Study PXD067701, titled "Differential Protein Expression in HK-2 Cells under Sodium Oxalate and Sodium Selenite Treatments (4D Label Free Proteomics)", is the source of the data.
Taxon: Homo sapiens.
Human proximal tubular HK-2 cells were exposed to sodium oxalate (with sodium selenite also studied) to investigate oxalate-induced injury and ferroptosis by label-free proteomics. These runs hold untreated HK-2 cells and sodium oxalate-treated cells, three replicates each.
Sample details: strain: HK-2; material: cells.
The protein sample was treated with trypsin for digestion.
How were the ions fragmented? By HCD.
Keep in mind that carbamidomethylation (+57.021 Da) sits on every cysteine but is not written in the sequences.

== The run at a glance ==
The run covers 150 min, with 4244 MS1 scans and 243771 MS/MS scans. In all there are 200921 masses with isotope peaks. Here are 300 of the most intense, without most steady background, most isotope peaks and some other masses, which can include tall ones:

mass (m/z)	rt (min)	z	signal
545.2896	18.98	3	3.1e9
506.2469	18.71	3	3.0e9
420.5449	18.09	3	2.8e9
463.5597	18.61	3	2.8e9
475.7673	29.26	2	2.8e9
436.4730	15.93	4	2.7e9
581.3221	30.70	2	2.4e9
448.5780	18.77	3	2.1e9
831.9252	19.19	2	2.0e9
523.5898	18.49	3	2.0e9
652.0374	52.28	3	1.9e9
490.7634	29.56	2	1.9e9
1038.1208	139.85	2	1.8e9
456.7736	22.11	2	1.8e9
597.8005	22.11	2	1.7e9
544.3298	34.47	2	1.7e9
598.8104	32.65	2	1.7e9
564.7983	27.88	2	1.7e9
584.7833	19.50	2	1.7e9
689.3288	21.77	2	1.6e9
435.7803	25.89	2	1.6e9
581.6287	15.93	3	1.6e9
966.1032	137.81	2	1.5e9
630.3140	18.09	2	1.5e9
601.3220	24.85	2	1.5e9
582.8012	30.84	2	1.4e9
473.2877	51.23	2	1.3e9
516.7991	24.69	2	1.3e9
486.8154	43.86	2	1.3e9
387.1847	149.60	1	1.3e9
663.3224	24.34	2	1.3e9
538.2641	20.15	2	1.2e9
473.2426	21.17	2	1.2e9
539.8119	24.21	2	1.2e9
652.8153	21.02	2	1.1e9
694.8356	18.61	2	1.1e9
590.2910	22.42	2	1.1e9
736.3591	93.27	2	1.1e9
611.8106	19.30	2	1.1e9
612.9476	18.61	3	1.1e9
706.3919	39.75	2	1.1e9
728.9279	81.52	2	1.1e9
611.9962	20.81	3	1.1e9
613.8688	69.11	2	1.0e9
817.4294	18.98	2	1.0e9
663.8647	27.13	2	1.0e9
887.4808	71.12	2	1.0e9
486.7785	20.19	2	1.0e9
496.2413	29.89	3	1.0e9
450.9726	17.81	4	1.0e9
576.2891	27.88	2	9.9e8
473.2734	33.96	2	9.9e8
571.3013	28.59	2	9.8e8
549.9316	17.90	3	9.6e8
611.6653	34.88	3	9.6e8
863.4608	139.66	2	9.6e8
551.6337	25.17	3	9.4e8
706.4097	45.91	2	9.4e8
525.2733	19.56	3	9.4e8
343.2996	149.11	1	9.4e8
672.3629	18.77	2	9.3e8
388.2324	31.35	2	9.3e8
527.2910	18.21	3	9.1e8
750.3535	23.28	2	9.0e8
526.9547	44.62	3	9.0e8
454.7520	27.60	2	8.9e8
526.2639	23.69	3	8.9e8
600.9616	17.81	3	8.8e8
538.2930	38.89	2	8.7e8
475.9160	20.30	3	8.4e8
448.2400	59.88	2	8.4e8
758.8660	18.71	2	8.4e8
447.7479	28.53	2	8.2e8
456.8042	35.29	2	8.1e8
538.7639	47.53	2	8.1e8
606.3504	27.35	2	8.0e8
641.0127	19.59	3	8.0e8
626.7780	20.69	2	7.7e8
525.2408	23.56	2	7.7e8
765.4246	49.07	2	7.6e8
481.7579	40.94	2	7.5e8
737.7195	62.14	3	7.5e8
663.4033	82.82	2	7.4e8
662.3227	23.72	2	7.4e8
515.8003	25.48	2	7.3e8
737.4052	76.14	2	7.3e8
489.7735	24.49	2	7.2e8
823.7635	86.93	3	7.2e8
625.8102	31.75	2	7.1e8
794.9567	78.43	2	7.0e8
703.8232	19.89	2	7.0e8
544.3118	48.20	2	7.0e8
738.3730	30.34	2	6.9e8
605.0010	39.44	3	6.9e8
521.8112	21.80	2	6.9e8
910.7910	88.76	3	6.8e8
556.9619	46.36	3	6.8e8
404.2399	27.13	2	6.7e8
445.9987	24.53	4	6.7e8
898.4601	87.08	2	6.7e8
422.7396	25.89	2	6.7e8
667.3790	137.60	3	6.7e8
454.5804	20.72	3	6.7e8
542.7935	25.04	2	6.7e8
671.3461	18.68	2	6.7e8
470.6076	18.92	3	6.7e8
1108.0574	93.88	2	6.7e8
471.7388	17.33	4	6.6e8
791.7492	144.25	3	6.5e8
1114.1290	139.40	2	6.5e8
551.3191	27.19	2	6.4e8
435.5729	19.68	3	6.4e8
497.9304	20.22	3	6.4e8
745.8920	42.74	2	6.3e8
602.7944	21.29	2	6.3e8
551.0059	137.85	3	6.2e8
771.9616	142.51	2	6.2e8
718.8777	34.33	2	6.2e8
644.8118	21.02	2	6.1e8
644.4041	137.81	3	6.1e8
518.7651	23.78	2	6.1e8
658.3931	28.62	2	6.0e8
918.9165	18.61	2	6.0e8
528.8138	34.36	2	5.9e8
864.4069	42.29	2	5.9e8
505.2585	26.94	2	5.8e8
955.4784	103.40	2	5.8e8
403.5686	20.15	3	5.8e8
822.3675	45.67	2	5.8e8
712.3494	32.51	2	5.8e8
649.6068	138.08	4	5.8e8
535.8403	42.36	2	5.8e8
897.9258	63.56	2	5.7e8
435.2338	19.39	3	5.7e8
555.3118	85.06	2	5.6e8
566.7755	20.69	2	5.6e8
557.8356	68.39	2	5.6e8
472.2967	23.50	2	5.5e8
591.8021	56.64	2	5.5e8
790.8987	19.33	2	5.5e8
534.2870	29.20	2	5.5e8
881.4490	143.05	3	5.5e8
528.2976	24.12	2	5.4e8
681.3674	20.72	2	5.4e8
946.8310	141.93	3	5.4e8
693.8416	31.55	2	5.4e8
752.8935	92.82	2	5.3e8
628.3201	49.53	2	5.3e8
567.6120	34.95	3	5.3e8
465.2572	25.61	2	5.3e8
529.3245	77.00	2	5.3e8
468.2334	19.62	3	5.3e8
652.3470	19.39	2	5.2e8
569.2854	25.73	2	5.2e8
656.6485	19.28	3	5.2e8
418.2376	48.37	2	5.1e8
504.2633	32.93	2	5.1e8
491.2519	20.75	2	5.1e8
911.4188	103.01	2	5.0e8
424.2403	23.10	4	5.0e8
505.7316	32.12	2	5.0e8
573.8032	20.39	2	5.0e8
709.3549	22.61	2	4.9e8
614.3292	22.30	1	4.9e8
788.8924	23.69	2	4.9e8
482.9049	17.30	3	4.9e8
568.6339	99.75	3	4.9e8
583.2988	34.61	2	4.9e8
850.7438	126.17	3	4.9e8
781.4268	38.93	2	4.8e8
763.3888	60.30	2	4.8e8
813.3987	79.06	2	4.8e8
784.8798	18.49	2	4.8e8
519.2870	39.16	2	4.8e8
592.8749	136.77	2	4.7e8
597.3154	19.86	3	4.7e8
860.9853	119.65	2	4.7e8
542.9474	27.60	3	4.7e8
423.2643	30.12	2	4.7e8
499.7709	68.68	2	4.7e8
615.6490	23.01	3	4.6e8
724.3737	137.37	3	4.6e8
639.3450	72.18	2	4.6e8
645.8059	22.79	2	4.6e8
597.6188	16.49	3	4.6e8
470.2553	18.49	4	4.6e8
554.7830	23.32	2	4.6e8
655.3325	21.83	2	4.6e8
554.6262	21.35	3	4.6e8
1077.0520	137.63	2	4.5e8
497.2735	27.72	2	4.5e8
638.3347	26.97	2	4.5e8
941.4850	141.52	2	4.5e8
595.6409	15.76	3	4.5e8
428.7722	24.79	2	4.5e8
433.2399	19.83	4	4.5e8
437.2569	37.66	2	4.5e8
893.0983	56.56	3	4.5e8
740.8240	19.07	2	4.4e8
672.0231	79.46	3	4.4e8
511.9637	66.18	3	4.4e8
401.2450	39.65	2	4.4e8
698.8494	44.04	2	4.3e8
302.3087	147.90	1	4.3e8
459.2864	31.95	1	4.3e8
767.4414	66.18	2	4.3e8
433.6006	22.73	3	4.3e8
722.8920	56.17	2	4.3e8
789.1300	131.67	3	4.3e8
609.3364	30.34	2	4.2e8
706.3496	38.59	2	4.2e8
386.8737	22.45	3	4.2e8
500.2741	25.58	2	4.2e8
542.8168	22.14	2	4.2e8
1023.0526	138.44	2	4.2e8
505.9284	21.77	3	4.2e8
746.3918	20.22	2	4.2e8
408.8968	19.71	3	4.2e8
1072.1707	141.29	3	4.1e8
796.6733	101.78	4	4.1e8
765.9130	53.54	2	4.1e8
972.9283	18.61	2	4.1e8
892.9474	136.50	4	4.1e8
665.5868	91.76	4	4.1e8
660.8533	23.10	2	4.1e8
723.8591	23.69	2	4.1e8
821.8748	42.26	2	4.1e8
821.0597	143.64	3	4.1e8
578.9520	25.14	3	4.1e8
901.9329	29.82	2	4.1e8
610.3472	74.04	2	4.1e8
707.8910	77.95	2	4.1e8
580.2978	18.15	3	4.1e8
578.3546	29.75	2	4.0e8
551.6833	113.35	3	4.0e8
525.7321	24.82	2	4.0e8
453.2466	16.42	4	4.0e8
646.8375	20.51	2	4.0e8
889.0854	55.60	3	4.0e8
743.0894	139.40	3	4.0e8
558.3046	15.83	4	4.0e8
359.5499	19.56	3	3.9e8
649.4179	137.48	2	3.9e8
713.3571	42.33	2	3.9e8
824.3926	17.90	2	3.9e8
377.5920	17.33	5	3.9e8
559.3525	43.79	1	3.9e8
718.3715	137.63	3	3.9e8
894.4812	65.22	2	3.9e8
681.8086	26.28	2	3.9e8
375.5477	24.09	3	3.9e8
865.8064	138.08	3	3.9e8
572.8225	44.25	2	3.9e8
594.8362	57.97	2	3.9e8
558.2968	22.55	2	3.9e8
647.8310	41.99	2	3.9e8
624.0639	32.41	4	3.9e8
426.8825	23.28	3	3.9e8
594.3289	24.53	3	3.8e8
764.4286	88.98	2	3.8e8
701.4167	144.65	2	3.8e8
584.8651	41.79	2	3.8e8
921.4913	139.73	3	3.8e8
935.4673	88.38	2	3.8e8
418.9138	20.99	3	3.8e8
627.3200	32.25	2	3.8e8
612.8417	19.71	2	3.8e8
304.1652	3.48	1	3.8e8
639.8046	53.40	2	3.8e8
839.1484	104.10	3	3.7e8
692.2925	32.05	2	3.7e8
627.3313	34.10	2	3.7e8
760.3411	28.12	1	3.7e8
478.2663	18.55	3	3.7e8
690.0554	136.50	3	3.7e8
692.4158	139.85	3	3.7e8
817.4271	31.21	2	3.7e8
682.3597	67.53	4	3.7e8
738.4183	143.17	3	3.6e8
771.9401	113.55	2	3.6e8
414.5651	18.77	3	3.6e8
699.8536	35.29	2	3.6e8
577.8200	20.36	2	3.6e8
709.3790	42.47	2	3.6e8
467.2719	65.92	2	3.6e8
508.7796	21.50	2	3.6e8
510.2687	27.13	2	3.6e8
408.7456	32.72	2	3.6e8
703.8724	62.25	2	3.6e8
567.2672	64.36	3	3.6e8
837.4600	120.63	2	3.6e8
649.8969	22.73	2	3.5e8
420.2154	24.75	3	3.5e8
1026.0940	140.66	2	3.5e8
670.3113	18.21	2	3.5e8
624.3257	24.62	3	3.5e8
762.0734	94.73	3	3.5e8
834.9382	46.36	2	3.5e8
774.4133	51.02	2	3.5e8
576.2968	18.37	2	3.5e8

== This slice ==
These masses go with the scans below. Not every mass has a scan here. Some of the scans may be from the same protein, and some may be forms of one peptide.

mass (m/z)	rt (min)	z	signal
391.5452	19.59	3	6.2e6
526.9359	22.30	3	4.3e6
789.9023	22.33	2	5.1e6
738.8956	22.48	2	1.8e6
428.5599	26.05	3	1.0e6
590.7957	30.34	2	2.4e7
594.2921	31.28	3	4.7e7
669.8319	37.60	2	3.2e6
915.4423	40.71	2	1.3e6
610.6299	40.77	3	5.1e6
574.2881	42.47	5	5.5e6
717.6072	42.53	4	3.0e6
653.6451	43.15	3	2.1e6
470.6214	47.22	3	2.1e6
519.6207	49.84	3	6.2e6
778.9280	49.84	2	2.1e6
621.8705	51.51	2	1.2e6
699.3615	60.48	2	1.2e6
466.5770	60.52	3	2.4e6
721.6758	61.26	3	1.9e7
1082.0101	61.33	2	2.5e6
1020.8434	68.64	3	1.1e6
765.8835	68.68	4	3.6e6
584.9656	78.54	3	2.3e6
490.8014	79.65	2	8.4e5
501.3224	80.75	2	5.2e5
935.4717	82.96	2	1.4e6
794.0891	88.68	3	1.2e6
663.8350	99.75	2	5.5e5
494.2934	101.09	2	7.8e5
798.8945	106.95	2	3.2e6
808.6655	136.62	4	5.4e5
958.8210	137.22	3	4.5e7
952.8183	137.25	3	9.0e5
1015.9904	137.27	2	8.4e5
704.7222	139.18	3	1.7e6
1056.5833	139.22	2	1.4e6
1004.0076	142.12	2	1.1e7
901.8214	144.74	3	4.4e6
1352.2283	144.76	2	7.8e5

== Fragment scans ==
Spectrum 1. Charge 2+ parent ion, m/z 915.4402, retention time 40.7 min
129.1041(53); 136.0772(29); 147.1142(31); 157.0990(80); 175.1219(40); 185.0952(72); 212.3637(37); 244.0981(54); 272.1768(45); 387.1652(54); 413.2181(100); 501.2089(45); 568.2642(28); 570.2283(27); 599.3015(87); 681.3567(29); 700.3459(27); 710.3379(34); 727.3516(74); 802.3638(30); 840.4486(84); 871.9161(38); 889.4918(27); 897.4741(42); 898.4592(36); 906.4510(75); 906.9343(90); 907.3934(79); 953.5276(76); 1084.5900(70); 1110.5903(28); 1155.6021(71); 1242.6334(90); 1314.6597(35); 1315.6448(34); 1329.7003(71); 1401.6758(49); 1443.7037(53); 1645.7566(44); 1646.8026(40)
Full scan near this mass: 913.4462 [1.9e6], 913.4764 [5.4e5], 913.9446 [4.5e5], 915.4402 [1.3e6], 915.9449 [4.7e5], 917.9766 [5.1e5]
Putative IDs: {"SPSDNSSAMLLQWHEK": "99%"}
Peak assignments:
y3	413.2181
prec-NH3 2+	906.9343
y10	1242.6334
y4	599.3015
y6	840.4486
a2	157.0990
y7	953.5276
y5	727.3516
b2	185.0952
y9	1155.6021
y12	1443.7037
y1-H2O	129.1041
y14	1645.7566
y15 2+	871.9161
y5-NH3	710.3379
y1	147.1142
b6-H2O	570.2283

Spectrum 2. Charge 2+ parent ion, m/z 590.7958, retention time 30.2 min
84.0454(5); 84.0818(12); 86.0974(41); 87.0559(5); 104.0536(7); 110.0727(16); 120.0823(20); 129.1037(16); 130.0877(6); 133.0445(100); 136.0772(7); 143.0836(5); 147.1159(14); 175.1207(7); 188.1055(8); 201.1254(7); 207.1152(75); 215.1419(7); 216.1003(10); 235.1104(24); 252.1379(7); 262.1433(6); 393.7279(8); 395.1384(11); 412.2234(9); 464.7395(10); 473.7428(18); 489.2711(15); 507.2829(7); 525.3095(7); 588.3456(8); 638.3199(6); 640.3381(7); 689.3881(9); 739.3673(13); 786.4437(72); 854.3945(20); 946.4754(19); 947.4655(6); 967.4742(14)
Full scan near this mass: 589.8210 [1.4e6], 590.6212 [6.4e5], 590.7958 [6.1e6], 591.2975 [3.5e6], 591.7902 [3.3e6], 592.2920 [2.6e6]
Putative IDs: {"SFCPTVNLDK": "99%"}
Peak assignments:
Imm-C(cam)	133.0445
a2	207.1152
y7	786.4437
Imm-L/I	86.0974
b2	235.1104
Imm-F	120.0823
y8	946.4754
y8 2+	473.7428
y1-H2O	129.1037
y4	489.2711
y1	147.1159
Imm-K-NH3	84.0818
b3	395.1384
y8-H2O 2+	464.7395
y6	689.3881
int(PTVN)	412.2234
y7 2+	393.7279
y5	588.3456
int(PTVNLD)	640.3381
int(TV)	201.1254
int(PTVNL)	525.3095
y1-NH3	130.0877
y2	262.1433
Imm-N	87.0559

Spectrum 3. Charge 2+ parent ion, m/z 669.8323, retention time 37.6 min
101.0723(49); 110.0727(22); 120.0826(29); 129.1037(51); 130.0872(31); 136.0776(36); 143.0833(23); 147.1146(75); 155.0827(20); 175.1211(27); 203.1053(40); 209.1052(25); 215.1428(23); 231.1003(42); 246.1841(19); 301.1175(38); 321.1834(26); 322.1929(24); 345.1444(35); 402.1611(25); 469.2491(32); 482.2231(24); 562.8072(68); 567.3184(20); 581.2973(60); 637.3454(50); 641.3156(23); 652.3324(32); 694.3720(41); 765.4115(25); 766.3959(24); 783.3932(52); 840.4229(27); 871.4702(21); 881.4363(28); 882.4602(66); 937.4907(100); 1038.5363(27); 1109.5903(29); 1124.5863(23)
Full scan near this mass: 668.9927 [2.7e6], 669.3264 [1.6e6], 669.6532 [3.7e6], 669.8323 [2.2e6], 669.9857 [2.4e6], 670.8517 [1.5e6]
Putative IDs: {"DGQTPCLFVSSK": "90%"}
Peak assignments:
y8	937.4907
y1	147.1146
y1-H2O	129.1037
Imm-Q	101.0723
b3	301.1175
y8 2+	469.2491
y1-NH3	130.0872
Imm-F	120.0826
y9	1038.5363
y3	321.1834
b4	402.1611
y5	567.3184

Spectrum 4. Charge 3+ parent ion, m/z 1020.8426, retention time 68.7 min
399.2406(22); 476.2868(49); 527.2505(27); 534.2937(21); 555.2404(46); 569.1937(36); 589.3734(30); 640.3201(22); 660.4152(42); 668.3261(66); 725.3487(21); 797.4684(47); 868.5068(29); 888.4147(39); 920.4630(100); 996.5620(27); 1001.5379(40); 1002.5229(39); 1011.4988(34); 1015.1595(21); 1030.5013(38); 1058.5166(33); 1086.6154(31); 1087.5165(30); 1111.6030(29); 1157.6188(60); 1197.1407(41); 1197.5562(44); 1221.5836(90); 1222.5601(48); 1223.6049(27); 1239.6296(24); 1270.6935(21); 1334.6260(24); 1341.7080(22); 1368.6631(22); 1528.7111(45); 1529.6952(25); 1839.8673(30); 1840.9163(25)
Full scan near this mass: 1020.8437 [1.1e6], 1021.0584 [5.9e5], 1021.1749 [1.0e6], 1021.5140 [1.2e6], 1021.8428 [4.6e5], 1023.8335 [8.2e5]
Putative IDs: {"SCLGHLGYLGYPTLCEQDQAHAITVTR": "99%"}
Peak assignments:
y16 2+	920.4630
b11	1221.5836
b6	668.3261
y4	476.2868
y7	797.4684
b5	555.2404
y13	1528.7111
y6	660.4152
b8	888.4147
y18 2+	1030.5013
b10	1058.5166
y5	589.3734
y8	868.5068
y10	1111.6030
y9	996.5620
y11	1239.6296
b24-H2O 2+	1334.6260
y7 2+	399.2406
prec-NH3 3+	1015.1595
b7	725.3487

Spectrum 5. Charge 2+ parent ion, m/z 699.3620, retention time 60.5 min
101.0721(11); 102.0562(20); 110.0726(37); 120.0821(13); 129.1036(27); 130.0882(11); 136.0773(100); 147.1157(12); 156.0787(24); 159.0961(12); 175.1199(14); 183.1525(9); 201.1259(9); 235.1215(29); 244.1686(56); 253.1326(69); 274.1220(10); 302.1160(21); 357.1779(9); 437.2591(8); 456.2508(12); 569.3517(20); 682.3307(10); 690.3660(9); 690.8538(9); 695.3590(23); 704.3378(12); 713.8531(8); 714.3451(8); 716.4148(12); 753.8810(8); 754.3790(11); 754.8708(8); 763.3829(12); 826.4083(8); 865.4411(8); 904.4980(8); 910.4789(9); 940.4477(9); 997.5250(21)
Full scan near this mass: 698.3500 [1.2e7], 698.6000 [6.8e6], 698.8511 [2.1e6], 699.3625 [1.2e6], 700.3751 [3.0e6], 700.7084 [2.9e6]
Putative IDs: {"DWVSGHFPSPIR": "99%"}
Peak assignments:
Imm-H	110.0726
b2	302.1160
y9	997.5250
y5	569.3517
y1	175.1199
Imm-F	120.0821
y6	716.4148
a2	274.1220
prec-NH3 2+	690.8538

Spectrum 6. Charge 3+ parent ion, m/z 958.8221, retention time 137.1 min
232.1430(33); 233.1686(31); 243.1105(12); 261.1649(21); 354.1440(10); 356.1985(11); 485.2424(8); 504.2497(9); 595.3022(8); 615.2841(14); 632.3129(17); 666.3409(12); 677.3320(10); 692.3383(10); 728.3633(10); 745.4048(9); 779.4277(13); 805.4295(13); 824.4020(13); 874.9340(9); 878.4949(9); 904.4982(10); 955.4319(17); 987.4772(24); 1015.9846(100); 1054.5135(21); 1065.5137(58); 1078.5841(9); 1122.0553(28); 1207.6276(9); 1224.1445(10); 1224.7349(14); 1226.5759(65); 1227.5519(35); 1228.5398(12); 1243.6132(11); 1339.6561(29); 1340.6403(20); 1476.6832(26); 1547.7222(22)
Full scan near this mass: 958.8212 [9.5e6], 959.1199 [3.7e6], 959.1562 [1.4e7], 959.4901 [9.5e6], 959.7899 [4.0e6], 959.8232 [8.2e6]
Putative IDs: {"LFENQLVGPESIAHIGDVMFTGTADGR": "99%"}
Peak assignments:
y20 2+	1015.9846
y12	1226.5759
y21 2+	1065.5137
y2	232.1430
a2	233.1686
y13	1339.6561
y22 2+	1122.0553
y14	1476.6832
y19 2+	987.4772
y15	1547.7222
b2	261.1649
y10	1054.5135
y9	955.4319
b5	632.3129
b5-NH3	615.2841
y8	824.4020
int(NQ)	243.1105
int(NQL)	356.1985
y7	677.3320
b6-NH3	728.3633
b4	504.2497
b6	745.4048
int(ENQL)	485.2424

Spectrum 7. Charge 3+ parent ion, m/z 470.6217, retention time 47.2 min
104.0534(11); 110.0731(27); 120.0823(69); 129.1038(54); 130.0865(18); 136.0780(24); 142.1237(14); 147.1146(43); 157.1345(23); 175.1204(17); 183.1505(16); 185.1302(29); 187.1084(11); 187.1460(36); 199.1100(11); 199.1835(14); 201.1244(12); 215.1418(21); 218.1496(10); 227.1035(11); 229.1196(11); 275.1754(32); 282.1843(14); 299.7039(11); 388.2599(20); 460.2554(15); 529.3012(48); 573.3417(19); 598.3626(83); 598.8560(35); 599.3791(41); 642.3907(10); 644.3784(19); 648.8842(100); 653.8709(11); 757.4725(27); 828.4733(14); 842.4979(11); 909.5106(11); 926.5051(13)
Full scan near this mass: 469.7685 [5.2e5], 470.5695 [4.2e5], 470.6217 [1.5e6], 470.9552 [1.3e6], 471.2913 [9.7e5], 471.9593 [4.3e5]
Putative IDs: {"LTLRPCAPILGAK": "99%"}
Peak assignments:
y12 2+	648.8842
y11 2+	598.3626
y1-H2O	129.1038
y1	147.1146
a2	187.1460
y3	275.1754
b2	215.1418
y4	388.2599
y1-NH3	130.0865
int(API)	282.1843
y2-NH3	201.1244
y6 2+	299.7039
b8	909.5106
y2	218.1496

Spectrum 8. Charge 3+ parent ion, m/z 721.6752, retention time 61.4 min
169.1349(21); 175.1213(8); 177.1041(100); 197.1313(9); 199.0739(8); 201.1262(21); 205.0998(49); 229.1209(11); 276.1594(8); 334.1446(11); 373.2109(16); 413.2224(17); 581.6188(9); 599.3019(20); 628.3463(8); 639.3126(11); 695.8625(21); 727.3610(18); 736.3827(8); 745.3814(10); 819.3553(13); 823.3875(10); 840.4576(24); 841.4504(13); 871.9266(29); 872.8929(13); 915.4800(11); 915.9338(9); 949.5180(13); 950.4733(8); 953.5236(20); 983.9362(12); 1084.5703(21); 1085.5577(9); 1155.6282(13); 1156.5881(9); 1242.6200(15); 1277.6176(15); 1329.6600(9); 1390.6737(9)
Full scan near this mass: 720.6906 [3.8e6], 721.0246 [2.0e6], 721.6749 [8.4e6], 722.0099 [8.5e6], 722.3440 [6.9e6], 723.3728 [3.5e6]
Compared with scan 1, this peptide measures about 333.14 Da heavier. Shared peaks include scan 1's y3, y4, y5, y6, y7, y10 and y15 2+.
Putative IDs: {"GFESPSDNSSAMLLQWHEK": "99%"}
Peak assignments:
a2	177.1041
b2	205.0998
y15 2+	871.9266
y6	840.4576
y8	1084.5703
y4	599.3019
y7	953.5236
y5	727.3610
y3	413.2224
y10	1242.6200
y9	1155.6282
b3	334.1446
y14 2+	823.3875
y11	1329.6600
y2	276.1594

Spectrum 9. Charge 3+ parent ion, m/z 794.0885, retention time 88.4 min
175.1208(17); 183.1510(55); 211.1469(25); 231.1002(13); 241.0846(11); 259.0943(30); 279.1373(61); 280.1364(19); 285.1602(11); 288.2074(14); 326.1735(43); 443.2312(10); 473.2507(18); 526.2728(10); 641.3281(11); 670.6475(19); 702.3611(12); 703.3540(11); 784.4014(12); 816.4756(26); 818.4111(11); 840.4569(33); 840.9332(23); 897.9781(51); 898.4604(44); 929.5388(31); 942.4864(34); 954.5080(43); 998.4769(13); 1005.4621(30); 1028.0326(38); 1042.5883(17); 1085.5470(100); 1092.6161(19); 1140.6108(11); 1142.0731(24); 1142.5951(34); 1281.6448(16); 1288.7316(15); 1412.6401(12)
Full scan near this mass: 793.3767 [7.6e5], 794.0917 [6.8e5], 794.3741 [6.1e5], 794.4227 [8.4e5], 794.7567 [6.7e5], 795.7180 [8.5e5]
Putative IDs: {"PLDFLDLERPPTTPQNEEIR": "90%"}
Peak assignments:
y18 2+	1085.5470
a2	183.1510
y16 2+	954.5080
b3	326.1735
y17 2+	1028.0326
y14 2+	840.4569
b2	211.1469
y19 2+	1142.0731
b4	473.2507
y1	175.1208
y11	1281.6448
y2	288.2074
y11 2+	641.3281
y7 2+	443.2312

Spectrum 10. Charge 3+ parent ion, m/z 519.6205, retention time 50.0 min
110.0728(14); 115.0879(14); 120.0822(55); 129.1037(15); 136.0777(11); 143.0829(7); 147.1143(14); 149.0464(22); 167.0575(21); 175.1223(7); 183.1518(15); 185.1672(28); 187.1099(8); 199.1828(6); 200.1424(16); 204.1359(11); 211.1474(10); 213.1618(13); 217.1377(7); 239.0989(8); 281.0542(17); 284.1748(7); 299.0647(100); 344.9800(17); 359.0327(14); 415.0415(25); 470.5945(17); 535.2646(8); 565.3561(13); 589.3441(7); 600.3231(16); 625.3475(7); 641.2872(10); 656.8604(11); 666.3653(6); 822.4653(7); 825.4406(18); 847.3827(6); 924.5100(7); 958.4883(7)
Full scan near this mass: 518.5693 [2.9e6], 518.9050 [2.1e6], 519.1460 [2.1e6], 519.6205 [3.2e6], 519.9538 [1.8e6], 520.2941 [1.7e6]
Putative IDs: {"FPLIQTMHSNLAGK": "90%"}
Peak assignments:
Imm-F	120.0822
y13 3+	470.5945
y11 2+	600.3231
y1-H2O	129.1037
Imm-H	110.0728
y1	147.1143
y2	204.1359
y12 2+	656.8604
y2-NH3	187.1099
y10-NH3 2+	535.2646
y9	958.4883
y6	589.3441
a2	217.1377

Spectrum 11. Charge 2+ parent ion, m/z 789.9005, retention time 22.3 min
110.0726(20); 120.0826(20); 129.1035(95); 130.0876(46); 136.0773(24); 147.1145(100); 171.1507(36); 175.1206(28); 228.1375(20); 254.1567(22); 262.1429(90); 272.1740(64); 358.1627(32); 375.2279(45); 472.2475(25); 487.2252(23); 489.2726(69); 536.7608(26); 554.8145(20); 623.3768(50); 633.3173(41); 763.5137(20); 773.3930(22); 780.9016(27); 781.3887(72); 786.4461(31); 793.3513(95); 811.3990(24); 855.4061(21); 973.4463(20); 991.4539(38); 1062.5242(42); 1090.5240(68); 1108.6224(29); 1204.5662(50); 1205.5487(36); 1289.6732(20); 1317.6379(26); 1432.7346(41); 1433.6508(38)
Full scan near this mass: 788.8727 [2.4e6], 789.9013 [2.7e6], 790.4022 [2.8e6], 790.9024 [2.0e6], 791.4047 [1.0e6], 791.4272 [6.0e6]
Against scan 2, this peptide measures about 398.21 Da heavier. Shared peaks include scan 2's y1, y2, y4 and y7. Moved by the same mass: that scan's b2 to 633.3173 (b5 here), b3 to 793.3513 (b6 here).
Putative IDs: {"RNQSFCPTVNLDK": "99%"}
Peak assignments:
y1	147.1145
y1-H2O	129.1035
b6	793.3513
y2	262.1429
prec-NH3 2+	781.3887
y4	489.2726
b9	1090.5240
b10	1204.5662
y1-NH3	130.0876
y3	375.2279
a9	1062.5242
b5	633.3173
b8	991.4539
y7	786.4461
b9-H2O 2+	536.7608
y4-NH3	472.2475
b8-H2O 2+	487.2252
Imm-F	120.0826
b8-H2O	973.4463
int(NL)	228.1375

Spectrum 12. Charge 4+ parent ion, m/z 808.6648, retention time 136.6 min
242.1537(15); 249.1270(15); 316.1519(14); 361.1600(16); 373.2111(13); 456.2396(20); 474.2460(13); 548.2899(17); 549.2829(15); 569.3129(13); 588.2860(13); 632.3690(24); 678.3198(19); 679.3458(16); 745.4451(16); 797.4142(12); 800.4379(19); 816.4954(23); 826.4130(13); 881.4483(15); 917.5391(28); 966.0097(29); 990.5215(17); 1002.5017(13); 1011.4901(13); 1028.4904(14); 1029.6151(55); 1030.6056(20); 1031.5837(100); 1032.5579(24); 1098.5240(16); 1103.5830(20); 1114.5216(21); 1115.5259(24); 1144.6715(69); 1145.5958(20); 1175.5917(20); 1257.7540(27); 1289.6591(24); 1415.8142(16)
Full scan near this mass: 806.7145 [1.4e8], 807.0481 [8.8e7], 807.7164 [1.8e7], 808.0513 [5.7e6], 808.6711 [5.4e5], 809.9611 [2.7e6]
Putative IDs: {"LQIDPVMAETLQMSQAEMSELSVAQKPEK": "60%"}
Peak assignments:
b2	242.1537
y16 2+	881.4483
y3	373.2111
b7	797.4142

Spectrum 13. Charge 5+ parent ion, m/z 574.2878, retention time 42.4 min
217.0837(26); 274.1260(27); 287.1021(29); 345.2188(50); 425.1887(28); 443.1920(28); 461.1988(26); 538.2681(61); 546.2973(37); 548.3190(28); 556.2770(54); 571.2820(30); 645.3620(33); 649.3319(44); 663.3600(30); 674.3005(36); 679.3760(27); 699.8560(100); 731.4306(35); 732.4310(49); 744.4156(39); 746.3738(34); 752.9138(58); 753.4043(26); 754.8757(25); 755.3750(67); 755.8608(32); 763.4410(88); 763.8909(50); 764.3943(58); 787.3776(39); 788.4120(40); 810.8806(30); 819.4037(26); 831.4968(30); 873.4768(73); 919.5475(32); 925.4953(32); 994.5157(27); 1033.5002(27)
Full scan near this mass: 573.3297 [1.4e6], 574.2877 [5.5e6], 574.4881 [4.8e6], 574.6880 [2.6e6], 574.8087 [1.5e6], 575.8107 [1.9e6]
Putative IDs: {"VPTHIVDYSEAEQTDEELREEIHK": "90%"}
Peak assignments:
y11 2+	699.8560
y12-NH3 2+	755.3750
y12 2+ iso1	764.3943
y12 2+	763.8909
y10 2+	649.3319
b7-H2O	744.4156
b8	925.4953
b10 2+	571.2820
int(PTHIVD)	663.3600
b5	548.3190
b9-H2O	994.5157
y13-H2O 2+	819.4037
y12-H2O 2+	754.8757

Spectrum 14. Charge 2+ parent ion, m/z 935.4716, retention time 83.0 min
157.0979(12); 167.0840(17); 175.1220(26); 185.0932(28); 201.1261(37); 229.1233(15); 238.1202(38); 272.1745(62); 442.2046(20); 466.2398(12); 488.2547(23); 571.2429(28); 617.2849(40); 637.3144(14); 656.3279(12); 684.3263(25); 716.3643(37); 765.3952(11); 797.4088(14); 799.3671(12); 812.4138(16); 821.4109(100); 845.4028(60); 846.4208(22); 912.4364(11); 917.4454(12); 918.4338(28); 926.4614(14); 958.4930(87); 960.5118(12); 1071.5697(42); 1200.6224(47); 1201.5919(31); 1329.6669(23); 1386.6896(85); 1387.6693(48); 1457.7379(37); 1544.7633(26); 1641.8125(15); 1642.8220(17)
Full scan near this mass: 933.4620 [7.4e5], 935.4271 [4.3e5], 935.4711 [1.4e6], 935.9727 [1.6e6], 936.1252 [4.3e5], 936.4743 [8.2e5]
Putative IDs: {"DLPSAGEEILEVESEPR": "99%"}
Peak assignments:
y15 2+	821.4109
y8	958.4930
y12	1386.6896
y2	272.1745
y7	845.4028
y10	1200.6224
y9	1071.5697
a2	201.1261
y13	1457.7379
y6	716.3643
int(PS)	185.0932
int(PSAGEE)	571.2429
y14	1544.7633
y1	175.1220
y4	488.2547
y11	1329.6669
y15 iso1	1642.8220
int(PS-H2O)	167.0840
y15-H2O 2+	812.4138
b2	229.1233
y15	1641.8125
prec-H2O 2+	926.4614
b5-H2O	466.2398
int(PS-CO)	157.0979
y11-H2O 2+	656.3279
b9	912.4364

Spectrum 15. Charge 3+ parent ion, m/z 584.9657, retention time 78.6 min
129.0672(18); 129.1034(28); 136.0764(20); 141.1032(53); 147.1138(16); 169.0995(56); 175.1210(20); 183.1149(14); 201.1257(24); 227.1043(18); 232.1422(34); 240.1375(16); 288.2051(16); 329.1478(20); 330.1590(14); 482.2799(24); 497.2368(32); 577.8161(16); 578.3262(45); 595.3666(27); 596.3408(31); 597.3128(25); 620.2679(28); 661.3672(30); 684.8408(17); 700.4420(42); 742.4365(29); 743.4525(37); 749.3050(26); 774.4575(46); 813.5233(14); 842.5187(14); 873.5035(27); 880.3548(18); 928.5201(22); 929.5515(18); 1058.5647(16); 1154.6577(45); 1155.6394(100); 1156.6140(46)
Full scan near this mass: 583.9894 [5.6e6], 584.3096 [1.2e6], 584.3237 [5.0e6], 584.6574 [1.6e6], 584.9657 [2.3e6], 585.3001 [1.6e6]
Putative IDs: {"RDYLLLVMEGTDDGR": "99%"}
Peak assignments:
b6	774.4575
y2	232.1422
b5	661.3672
y6	620.2679
y7	749.3050
Imm-Y	136.0764
y1	175.1210
y8	880.3548

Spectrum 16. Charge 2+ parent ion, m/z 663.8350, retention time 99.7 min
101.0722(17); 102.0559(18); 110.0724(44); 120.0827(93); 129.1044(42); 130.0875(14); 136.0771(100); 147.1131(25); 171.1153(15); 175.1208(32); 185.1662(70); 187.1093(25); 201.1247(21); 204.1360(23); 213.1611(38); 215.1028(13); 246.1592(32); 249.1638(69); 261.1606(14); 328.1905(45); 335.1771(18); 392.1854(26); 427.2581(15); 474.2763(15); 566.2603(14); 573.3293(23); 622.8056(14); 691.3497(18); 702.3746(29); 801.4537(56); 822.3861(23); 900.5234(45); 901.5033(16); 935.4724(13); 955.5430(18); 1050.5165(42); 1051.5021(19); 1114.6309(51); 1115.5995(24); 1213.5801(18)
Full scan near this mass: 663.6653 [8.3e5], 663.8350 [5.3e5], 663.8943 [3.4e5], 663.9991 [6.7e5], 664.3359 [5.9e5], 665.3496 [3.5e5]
Putative IDs: {"IYDIMNELMGK": "99%"}
Peak assignments:
Imm-Y	136.0771
a2	249.1638
y1-H2O	129.1044
y9	1050.5165
b3	392.1854
y2-NH3	187.1093
y1	147.1131
y7	822.3861
y2	204.1360
Imm-E	102.0559
y6	691.3497
y10	1213.5801
y3	335.1771
y1-NH3	130.0875
y8	935.4724

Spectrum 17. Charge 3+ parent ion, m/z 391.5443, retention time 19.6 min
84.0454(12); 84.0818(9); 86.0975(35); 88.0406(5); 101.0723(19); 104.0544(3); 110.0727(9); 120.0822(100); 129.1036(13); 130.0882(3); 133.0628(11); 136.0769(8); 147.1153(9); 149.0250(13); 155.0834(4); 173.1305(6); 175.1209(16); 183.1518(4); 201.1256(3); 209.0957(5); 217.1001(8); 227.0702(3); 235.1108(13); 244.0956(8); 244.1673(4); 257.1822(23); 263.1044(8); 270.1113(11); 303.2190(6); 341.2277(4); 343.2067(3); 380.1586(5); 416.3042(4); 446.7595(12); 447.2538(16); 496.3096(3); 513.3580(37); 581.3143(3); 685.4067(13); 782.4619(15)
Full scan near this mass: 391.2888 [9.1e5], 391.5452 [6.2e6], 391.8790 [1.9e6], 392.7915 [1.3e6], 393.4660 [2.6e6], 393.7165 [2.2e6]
Putative IDs: {"FDQPGDPLKR": "99%"}
Peak assignments:
Imm-F	120.0822
y4	513.3580
Imm-L/I	86.0975
y4 2+	257.1822
Imm-Q	101.0723
y1	175.1209
y8-NH3 2+	447.2538
y7	782.4619
y6	685.4067
a2	235.1108
Imm-Q-NH3	84.0454
y8-H2O 2+	446.7595
int(PGD)	270.1113
Imm-K-NH3	84.0818
b2	263.1044
int(DQ)	244.0956
y2	303.2190
Imm-D	88.0406
y3	416.3042
int(PG)	155.0834
y6 2+	343.2067

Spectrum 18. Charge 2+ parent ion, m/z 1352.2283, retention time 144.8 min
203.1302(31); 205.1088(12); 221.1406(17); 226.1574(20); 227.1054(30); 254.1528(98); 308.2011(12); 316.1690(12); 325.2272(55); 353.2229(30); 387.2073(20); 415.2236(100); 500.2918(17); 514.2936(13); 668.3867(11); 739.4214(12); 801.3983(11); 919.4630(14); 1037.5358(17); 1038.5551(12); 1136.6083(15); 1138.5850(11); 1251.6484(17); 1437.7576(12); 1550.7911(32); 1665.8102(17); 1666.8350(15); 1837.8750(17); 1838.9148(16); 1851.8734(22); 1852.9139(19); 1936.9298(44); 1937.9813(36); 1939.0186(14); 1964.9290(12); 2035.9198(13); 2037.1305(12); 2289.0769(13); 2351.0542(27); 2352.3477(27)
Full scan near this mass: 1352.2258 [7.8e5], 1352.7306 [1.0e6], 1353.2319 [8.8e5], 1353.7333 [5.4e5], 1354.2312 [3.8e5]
Putative IDs: {"GPVVPAFALWDGELLTHSGLEVPEGL": "90%"}
Peak assignments:
y4	415.2236
b3	254.1528
a4	325.2272
int(PE)	227.1054
b4	353.2229
a3	226.1574
int(PAFA)	387.2073
int(PAFAL)	500.2918
y10	1037.5358
y5	514.2936
b8	739.4214
int(PAF)	316.1690
b7	668.3867
y11	1138.5850

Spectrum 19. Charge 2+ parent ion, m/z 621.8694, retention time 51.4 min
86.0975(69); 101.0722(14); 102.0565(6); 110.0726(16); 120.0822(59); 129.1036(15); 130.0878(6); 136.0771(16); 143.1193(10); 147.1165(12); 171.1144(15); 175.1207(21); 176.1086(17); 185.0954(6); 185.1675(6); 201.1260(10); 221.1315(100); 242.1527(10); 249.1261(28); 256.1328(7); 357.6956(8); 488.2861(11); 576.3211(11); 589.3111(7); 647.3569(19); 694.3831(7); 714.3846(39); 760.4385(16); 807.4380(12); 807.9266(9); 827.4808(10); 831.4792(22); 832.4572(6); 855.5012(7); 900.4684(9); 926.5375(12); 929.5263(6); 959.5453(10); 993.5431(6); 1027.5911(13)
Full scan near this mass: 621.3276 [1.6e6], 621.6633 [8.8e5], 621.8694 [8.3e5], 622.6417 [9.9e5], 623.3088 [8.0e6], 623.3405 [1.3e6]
Putative IDs: {"AVLQALASTVNR": "99%"}
Peak assignments:
Imm-L/I	86.0975
y8	831.4792
y1	175.1207
y6	647.3569
y7	760.4385
b2	171.1144
Imm-Q	101.0722
y5	576.3211
y9	959.5453
a2	143.1193
b9	855.5012

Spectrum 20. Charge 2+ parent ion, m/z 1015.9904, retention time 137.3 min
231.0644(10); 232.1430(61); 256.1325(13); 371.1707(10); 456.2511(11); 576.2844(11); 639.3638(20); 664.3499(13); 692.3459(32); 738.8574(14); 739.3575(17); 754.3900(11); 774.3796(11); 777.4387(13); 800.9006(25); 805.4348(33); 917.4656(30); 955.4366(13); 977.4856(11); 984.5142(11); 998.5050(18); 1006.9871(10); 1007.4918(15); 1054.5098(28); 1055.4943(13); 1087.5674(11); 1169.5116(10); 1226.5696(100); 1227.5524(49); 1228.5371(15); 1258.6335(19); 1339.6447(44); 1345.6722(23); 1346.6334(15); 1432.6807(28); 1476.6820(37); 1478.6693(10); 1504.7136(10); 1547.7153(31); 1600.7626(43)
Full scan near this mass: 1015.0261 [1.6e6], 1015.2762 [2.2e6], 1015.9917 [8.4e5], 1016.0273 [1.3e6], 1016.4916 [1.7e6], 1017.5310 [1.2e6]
Relative to scan 6, the neutral mass is about 843.48 Da lighter. Recurring here: scan 6's y2, y9, y10, y12, y13, y14 and y15.
Putative IDs: {"GPESIAHIGDVMFTGTADGR": "90%"}
Peak assignments:
y12	1226.5696
y2	232.1430
y13	1339.6447
y14	1476.6820
b8	805.4348
b7	692.3459
y15	1547.7153
y10	1054.5098
y14 2+ iso1	739.3575
prec-NH3 2+	1007.4918
y14 2+	738.8574
a7	664.3499
y9	955.4366
a3	256.1325
a8	777.4387
y6	576.2844
y15 2+	774.3796
b10	977.4856
y11	1169.5116
prec-H2O 2+	1006.9871

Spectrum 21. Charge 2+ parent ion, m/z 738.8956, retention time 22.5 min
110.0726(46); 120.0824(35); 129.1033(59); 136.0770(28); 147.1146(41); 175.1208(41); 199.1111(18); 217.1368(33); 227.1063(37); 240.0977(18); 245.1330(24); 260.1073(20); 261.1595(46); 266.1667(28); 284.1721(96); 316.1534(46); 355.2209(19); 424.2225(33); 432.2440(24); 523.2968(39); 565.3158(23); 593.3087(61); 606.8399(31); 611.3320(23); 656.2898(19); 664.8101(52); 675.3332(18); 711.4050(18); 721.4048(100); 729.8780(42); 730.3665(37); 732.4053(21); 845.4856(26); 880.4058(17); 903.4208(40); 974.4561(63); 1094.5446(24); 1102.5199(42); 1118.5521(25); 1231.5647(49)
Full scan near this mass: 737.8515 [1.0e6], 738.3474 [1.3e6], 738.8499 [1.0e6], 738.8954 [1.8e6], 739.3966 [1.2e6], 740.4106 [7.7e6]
Putative IDs: {"SPVVTIMGHVDHGK": "60%"}
Peak assignments:
y1-H2O	129.1033
Imm-H	110.0726
prec-H2O 2+	729.8780
y1	147.1146
prec-NH3 2+	730.3665
b11-H2O	1118.5521
y10	1094.5446
y6-NH3	675.3332
y8	880.4058

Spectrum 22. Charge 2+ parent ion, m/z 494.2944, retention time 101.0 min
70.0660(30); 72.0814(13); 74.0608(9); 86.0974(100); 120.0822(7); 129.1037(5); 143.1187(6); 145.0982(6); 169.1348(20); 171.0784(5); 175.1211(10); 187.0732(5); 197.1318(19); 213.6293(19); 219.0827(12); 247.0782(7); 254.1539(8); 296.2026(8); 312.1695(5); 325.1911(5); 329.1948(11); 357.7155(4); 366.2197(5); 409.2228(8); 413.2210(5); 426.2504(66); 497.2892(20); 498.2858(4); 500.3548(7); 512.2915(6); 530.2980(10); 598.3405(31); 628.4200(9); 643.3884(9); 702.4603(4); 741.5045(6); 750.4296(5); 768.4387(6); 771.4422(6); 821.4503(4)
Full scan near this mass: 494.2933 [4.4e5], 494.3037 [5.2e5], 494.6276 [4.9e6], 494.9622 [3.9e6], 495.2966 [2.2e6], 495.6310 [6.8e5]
Putative IDs: {"DMLQVLLR": "70%"}
Peak assignments:
Imm-L/I	86.0974
Imm-V	72.0814
a2	219.0827
y1	175.1211
y5	628.4200
b2	247.0782
y4	500.3548
y6	741.5045

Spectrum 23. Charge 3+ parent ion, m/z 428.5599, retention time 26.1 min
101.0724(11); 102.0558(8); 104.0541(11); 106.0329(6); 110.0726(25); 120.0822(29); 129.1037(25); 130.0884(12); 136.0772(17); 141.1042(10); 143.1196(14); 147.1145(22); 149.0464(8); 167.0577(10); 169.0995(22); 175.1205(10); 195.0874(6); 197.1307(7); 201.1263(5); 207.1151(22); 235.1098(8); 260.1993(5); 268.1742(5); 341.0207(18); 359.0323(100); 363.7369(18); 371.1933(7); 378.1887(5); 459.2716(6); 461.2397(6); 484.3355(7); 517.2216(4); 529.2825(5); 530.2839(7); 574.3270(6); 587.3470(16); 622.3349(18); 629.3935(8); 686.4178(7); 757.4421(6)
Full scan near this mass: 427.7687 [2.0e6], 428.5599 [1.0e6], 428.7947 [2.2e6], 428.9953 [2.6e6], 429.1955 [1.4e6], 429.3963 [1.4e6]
Putative IDs: {"KWYTMLANEK": "90%"}
Peak assignments:
y1-H2O	129.1037
y1	147.1145
Imm-Y	136.0772
y1-NH3	130.0884
Imm-M	104.0541
Imm-E	102.0558
y5	574.3270
y4	461.2397

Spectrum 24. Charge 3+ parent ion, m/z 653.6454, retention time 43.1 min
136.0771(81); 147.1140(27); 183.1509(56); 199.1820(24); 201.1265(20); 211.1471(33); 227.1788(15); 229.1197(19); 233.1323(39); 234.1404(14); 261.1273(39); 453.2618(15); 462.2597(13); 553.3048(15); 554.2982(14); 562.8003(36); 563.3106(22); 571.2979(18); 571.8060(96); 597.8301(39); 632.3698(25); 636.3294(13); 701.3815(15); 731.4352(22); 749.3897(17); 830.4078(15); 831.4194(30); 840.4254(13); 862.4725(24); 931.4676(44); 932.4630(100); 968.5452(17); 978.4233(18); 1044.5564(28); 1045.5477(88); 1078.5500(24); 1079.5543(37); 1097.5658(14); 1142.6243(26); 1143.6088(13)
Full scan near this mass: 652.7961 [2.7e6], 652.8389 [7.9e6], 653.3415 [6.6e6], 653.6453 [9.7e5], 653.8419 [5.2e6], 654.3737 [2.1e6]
Putative IDs: {"ESPSDNSSAMLLQWHEK": "50%"}
Peak assignments:
y1	147.1140
y6	840.4254

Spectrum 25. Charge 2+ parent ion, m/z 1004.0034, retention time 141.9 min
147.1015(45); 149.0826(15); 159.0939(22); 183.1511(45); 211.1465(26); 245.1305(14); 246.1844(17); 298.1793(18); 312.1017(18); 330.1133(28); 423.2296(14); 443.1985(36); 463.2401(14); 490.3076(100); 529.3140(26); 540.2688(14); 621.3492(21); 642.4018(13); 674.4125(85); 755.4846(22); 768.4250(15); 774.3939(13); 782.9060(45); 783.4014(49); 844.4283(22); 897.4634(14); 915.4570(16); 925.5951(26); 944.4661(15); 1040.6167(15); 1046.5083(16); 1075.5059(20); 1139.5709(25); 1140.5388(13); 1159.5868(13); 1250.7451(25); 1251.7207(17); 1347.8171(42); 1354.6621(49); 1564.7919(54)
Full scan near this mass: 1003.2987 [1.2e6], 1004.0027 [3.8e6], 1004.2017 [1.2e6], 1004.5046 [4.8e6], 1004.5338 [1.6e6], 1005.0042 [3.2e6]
Putative IDs: {"DAAWYQLLMAPLSEDQR": "90%"}
Peak assignments:
y7	844.4283
Imm-W	159.0939
b9-NH3	1075.5059
y8	915.4570
y9	1046.5083
b8-NH3	944.4661
y10	1159.5868

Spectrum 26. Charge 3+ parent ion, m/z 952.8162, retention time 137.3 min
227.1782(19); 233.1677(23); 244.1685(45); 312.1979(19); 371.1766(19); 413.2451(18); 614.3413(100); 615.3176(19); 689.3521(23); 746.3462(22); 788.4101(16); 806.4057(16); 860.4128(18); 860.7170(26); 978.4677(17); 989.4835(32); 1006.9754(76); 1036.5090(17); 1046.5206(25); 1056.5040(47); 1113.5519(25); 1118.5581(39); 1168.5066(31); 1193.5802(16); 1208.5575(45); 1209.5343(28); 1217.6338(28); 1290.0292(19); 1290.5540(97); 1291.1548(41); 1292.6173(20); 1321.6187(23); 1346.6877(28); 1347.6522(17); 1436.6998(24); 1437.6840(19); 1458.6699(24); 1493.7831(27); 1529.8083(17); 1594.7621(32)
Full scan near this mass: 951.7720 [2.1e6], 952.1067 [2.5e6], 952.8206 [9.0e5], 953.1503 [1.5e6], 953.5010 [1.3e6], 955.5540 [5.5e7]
Putative IDs: {"LFENQLVGPESIAHIGDVMFTGTAD(-h2o)GR": "10%", "LFENQLVGPESIAHIGD(-h2o)VMFTGTADGR": "10%", "LFENQLVGPESIAHIGDVMFTGT(-h2o)ADGR": "10%", "LFENQLVGPESIAHIGDVMFT(-h2o)GTADGR": "10%"}
The fragments leave the site open.
Peak assignments under the best match:
y20 2+	1006.9754
y21 2+	1056.5040
y12	1208.5575
y14	1458.6699
y13	1321.6187
a2	233.1677
y19 2+	978.4677

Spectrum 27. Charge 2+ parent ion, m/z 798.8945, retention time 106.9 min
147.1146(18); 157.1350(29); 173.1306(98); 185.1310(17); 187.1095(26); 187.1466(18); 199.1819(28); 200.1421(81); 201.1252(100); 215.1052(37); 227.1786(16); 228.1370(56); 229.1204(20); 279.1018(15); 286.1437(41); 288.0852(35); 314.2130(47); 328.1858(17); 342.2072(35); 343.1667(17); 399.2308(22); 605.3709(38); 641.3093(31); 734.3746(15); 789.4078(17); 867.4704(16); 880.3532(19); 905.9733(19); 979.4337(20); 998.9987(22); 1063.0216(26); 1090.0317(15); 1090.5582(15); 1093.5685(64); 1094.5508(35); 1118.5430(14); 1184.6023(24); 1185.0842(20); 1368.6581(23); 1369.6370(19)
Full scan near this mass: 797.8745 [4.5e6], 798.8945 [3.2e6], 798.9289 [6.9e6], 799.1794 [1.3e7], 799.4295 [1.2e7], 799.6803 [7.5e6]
Putative IDs: {"DYLLLVMEGTDDGR": "60%", "NLDCPELISEFMK picked at isotope +1": "15%"}
More than one sequence is compatible with the scan.
Peak assignments under the best match:
y9	979.4337
y8	880.3532
b2	279.1018

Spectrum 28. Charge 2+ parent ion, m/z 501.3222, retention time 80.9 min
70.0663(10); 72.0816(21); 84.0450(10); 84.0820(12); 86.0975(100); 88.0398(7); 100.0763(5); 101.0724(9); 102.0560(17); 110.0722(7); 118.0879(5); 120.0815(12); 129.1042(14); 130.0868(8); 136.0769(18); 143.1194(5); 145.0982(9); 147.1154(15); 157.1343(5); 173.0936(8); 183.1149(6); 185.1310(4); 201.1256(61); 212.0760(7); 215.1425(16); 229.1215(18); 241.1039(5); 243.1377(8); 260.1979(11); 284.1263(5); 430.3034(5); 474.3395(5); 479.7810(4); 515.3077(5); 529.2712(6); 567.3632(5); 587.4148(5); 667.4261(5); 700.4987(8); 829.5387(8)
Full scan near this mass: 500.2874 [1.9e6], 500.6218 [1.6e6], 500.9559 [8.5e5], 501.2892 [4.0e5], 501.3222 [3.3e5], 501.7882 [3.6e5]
Putative IDs: {"ATELLTLLK": "90%"}
Peak assignments:
Imm-L/I	86.0975
Imm-E	102.0560
y1	147.1154
y1-H2O	129.1042
Imm-K-NH3	84.0820
y2	260.1979
Imm-E-H2O	84.0450
a2	145.0982
y6	700.4987
y7	829.5387
b2	173.0936
y1-NH3	130.0868
b3-H2O	284.1263
y5	587.4148

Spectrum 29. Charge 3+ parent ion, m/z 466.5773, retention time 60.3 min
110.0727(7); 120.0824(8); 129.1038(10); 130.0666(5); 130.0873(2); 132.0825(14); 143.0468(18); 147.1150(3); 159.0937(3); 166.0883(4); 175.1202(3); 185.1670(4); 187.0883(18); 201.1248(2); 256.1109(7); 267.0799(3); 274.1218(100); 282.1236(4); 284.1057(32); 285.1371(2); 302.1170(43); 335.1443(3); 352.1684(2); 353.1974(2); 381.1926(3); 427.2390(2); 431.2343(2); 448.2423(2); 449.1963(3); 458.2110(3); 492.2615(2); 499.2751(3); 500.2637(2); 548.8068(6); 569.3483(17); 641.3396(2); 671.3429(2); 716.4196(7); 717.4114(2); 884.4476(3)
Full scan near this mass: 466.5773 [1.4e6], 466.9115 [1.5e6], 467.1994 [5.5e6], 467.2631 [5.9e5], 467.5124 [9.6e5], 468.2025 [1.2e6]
The same neutral mass as scan 5, in a different charge state and at about the same time. Recurring here: that scan's b2, y1, y5 and y6.
Putative IDs: {"DWVSGHFPSPIR": "80%"}
Peak assignments:
a2	274.1218
b2	302.1170
b2-H2O	284.1057
y5	569.3483
Imm-F	120.0824
y6	716.4196
Imm-H	110.0727
y10 2+	548.8068
int(SGH)	282.1236
Imm-W	159.0937
y9 2+	499.2751
y1	175.1202
int(VSGH)	381.1926
int(HF)	285.1371
y7 2+	427.2390

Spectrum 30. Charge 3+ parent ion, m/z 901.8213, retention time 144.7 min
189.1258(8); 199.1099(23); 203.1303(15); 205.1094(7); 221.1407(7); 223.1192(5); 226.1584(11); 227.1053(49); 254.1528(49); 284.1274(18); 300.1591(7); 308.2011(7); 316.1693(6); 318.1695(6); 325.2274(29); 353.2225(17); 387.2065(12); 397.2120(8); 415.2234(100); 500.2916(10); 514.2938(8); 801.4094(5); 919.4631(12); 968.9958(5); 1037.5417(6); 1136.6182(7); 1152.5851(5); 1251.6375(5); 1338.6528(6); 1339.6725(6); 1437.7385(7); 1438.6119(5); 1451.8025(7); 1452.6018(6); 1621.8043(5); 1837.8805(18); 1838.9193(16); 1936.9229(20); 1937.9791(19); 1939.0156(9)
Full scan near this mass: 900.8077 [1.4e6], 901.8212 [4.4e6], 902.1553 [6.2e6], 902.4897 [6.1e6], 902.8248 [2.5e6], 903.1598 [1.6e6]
The same neutral mass as scan 18, in a different charge state and at about the same time. The peaks in common include that scan's b3, b4, y4, y5 and y10.
Putative IDs: {"GPVVPAFALWDGELLTHSGLEVPEGL": "90%"}
Peak assignments:
y4	415.2234
b3	254.1528
int(PE)	227.1053
a4	325.2274
int(PE-CO)	199.1099
int(PEG)	284.1274
b4	353.2225
int(PAFA)	387.2065
a3	226.1584
int(PAFAL)	500.2916
y2	189.1258
y5	514.2938
y4-H2O	397.2120
y3-H2O	300.1591
int(PAF)	316.1693
y3	318.1695
b13	1339.6725
y10	1037.5417

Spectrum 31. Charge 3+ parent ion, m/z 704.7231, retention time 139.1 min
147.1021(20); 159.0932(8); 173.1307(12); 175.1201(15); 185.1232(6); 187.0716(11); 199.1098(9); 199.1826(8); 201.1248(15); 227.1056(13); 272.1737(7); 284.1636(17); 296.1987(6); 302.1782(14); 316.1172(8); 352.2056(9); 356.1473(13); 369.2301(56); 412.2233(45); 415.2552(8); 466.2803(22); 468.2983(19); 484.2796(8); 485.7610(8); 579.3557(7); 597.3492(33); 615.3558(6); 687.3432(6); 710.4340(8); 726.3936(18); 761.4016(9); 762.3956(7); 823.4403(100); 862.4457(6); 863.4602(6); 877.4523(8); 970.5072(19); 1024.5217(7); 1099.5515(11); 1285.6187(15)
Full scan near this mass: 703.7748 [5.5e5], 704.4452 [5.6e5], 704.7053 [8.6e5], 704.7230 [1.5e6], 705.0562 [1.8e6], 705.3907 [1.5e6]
Putative IDs: {"TSLILSLVGEEFPEEVPPR": "99%"}
Peak assignments:
y7	823.4403
y3	369.2301
y7 2+	412.2233
y4	468.2983
y8	970.5072
y6	726.3936
b3-H2O	284.1636
int(SL)	201.1248
y11	1285.6187
y1	175.1201
b3	302.1782
int(PEE)	356.1473
int(PE)	227.1056
int(SL-CO)	173.1307
int(GE)	187.0716
y9	1099.5515
y3-NH3	352.2056
int(PE-CO)	199.1098
b4	415.2552
y8 2+	485.7610
int(GEE)	316.1172
y2	272.1737

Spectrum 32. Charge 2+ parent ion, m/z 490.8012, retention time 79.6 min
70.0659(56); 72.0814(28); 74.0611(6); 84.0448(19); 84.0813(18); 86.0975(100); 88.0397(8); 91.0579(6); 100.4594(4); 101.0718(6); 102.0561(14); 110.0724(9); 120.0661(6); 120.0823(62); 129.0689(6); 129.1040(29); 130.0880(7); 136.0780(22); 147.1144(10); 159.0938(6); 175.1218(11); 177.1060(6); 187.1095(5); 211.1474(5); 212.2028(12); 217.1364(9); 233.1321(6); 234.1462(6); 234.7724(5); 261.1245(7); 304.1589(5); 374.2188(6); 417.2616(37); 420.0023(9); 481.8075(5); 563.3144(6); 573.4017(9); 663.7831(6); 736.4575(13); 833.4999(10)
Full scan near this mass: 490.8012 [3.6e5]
Putative IDs: {"FPYLLISK": "98%"}
Peak assignments:
Imm-L/I	86.0975
Imm-F	120.0823
Imm-P	70.0659
y7 2+	417.2616
y1-H2O	129.1040
Imm-Y	136.0780
Imm-K-NH3	84.0813
y6	736.4575
y1	147.1144
y7	833.4999
y5	573.4017
a2	217.1364
y1-NH3	130.0880
int(PY)	261.1245
y2	234.1462

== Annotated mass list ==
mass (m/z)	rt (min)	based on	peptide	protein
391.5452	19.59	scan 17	FDQPGDPLKR	PTCD3
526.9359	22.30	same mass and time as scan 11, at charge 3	RNQSFCPTVNLDK	RPL27A
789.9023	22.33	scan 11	RNQSFCPTVNLDK	RPL27A
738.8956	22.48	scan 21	SPVVTIMGHVDHGK (uncertain)	MTIF2, if the peptide is right
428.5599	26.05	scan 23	KWYTMLANEK	SPRYD4
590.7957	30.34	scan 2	SFCPTVNLDK	RPL27A
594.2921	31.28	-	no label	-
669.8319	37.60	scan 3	DGQTPCLFVSSK	RHOT2
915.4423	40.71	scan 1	SPSDNSSAMLLQWHEK	ARPC5
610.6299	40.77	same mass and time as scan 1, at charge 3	SPSDNSSAMLLQWHEK	ARPC5
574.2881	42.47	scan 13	VPTHIVDYSEAEQTDEELREEIHK	RHOT2
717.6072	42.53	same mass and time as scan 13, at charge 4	VPTHIVDYSEAEQTDEELREEIHK	RHOT2
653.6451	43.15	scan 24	ESPSDNSSAMLLQWHEK (only a guess)	ARPC5, if the peptide is right
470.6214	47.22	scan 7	LTLRPCAPILGAK	POLD1
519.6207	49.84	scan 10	FPLIQTMHSNLAGK	PABPC4
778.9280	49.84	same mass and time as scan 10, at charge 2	FPLIQTMHSNLAGK	PABPC4
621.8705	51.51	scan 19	AVLQALASTVNR	PTCD3
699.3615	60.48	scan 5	DWVSGHFPSPIR	POLD1
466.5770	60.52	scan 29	DWVSGHFPSPIR (uncertain)	POLD1, if the peptide is right
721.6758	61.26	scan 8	GFESPSDNSSAMLLQWHEK	ARPC5
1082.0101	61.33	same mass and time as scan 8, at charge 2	GFESPSDNSSAMLLQWHEK	ARPC5
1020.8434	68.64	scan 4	SCLGHLGYLGYPTLCEQDQAHAITVTR	RHOT2
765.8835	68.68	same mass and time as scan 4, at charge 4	SCLGHLGYLGYPTLCEQDQAHAITVTR	RHOT2
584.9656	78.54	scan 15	RDYLLLVMEGTDDGR	APMAP
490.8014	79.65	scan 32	FPYLLISK	POLD1
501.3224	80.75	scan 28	ATELLTLLK	AP5Z1
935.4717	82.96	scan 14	DLPSAGEEILEVESEPR	MTIF2
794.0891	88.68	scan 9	PLDFLDLERPPTTPQNEEIR	MFF
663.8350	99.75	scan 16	IYDIMNELMGK	PTCD3
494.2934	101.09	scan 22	DMLQVLLR (uncertain)	POLD1, if the peptide is right
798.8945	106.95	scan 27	DYLLLVMEGTDDGR (uncertain)	APMAP, if the peptide is right
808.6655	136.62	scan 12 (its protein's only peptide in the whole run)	LQIDPVMAETLQMSQAEMSELSVAQKPEK (uncertain)	ZC3H14 (or a close relative), if the peptide is right (rests on one peptide)
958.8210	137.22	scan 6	LFENQLVGPESIAHIGDVMFTGTADGR	APMAP
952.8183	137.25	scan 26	LFENQLVGPESIAHIGDVMFTGTAD(-h2o)GR (only a guess)	APMAP, if the peptide is right
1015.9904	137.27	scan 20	GPESIAHIGDVMFTGTADGR	APMAP
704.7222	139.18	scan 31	TSLILSLVGEEFPEEVPPR	RHOT2
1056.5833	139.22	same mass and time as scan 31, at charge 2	TSLILSLVGEEFPEEVPPR	RHOT2
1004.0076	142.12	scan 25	DAAWYQLLMAPLSEDQR	IPO8
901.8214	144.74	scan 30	GPVVPAFALWDGELLTHSGLEVPEGL	SPRYD4
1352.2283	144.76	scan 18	GPVVPAFALWDGELLTHSGLEVPEGL	SPRYD4

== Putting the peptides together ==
- Scans 1 and 8: 2 peptides of Actin-related protein 2/3 complex subunit 5 (ARPC5, O15511). These scans cover residues 113-131 of its 151 residues. Scan 24 may belong here too.
- Scans 2 and 11: 2 peptides of Large ribosomal subunit protein uL15 (RPL27A, P46776). These scans cover residues 65-77 of its 148 residues.
- Scans 3, 4, 13 and 31: 4 peptides of Mitochondrial Rho GTPase 2 (RHOT2, Q8IXI1). These scans cover residues 18-36, 51-74, 375-401 and 514-525 of its 618 residues.
- Scans 5, 7 and 32: 3 peptides of DNA polymerase delta catalytic subunit (POLD1, P28340). These scans cover residues 355-367, 780-791 and 799-806 of its 1107 residues. Scans 22 and 29 may belong here too.
- Scans 6, 15 and 20: 3 peptides of Adipocyte plasma membrane-associated protein (APMAP, Q9HDC9). These scans cover residues 94-120 and 224-238 of its 416 residues. Scans 26 and 27 may belong here too.
- Scans 16, 17 and 19: 3 peptides of Small ribosomal subunit protein mS39 (PTCD3, Q96EY7). These scans cover residues 69-80, 379-388 and 393-403 of its 689 residues.
- Scans 18, 23 and 30: 2 peptides of SPRY domain-containing protein 4 (SPRYD4, Q8WW59). These scans cover residues 130-139 and 182-207 of its 207 residues.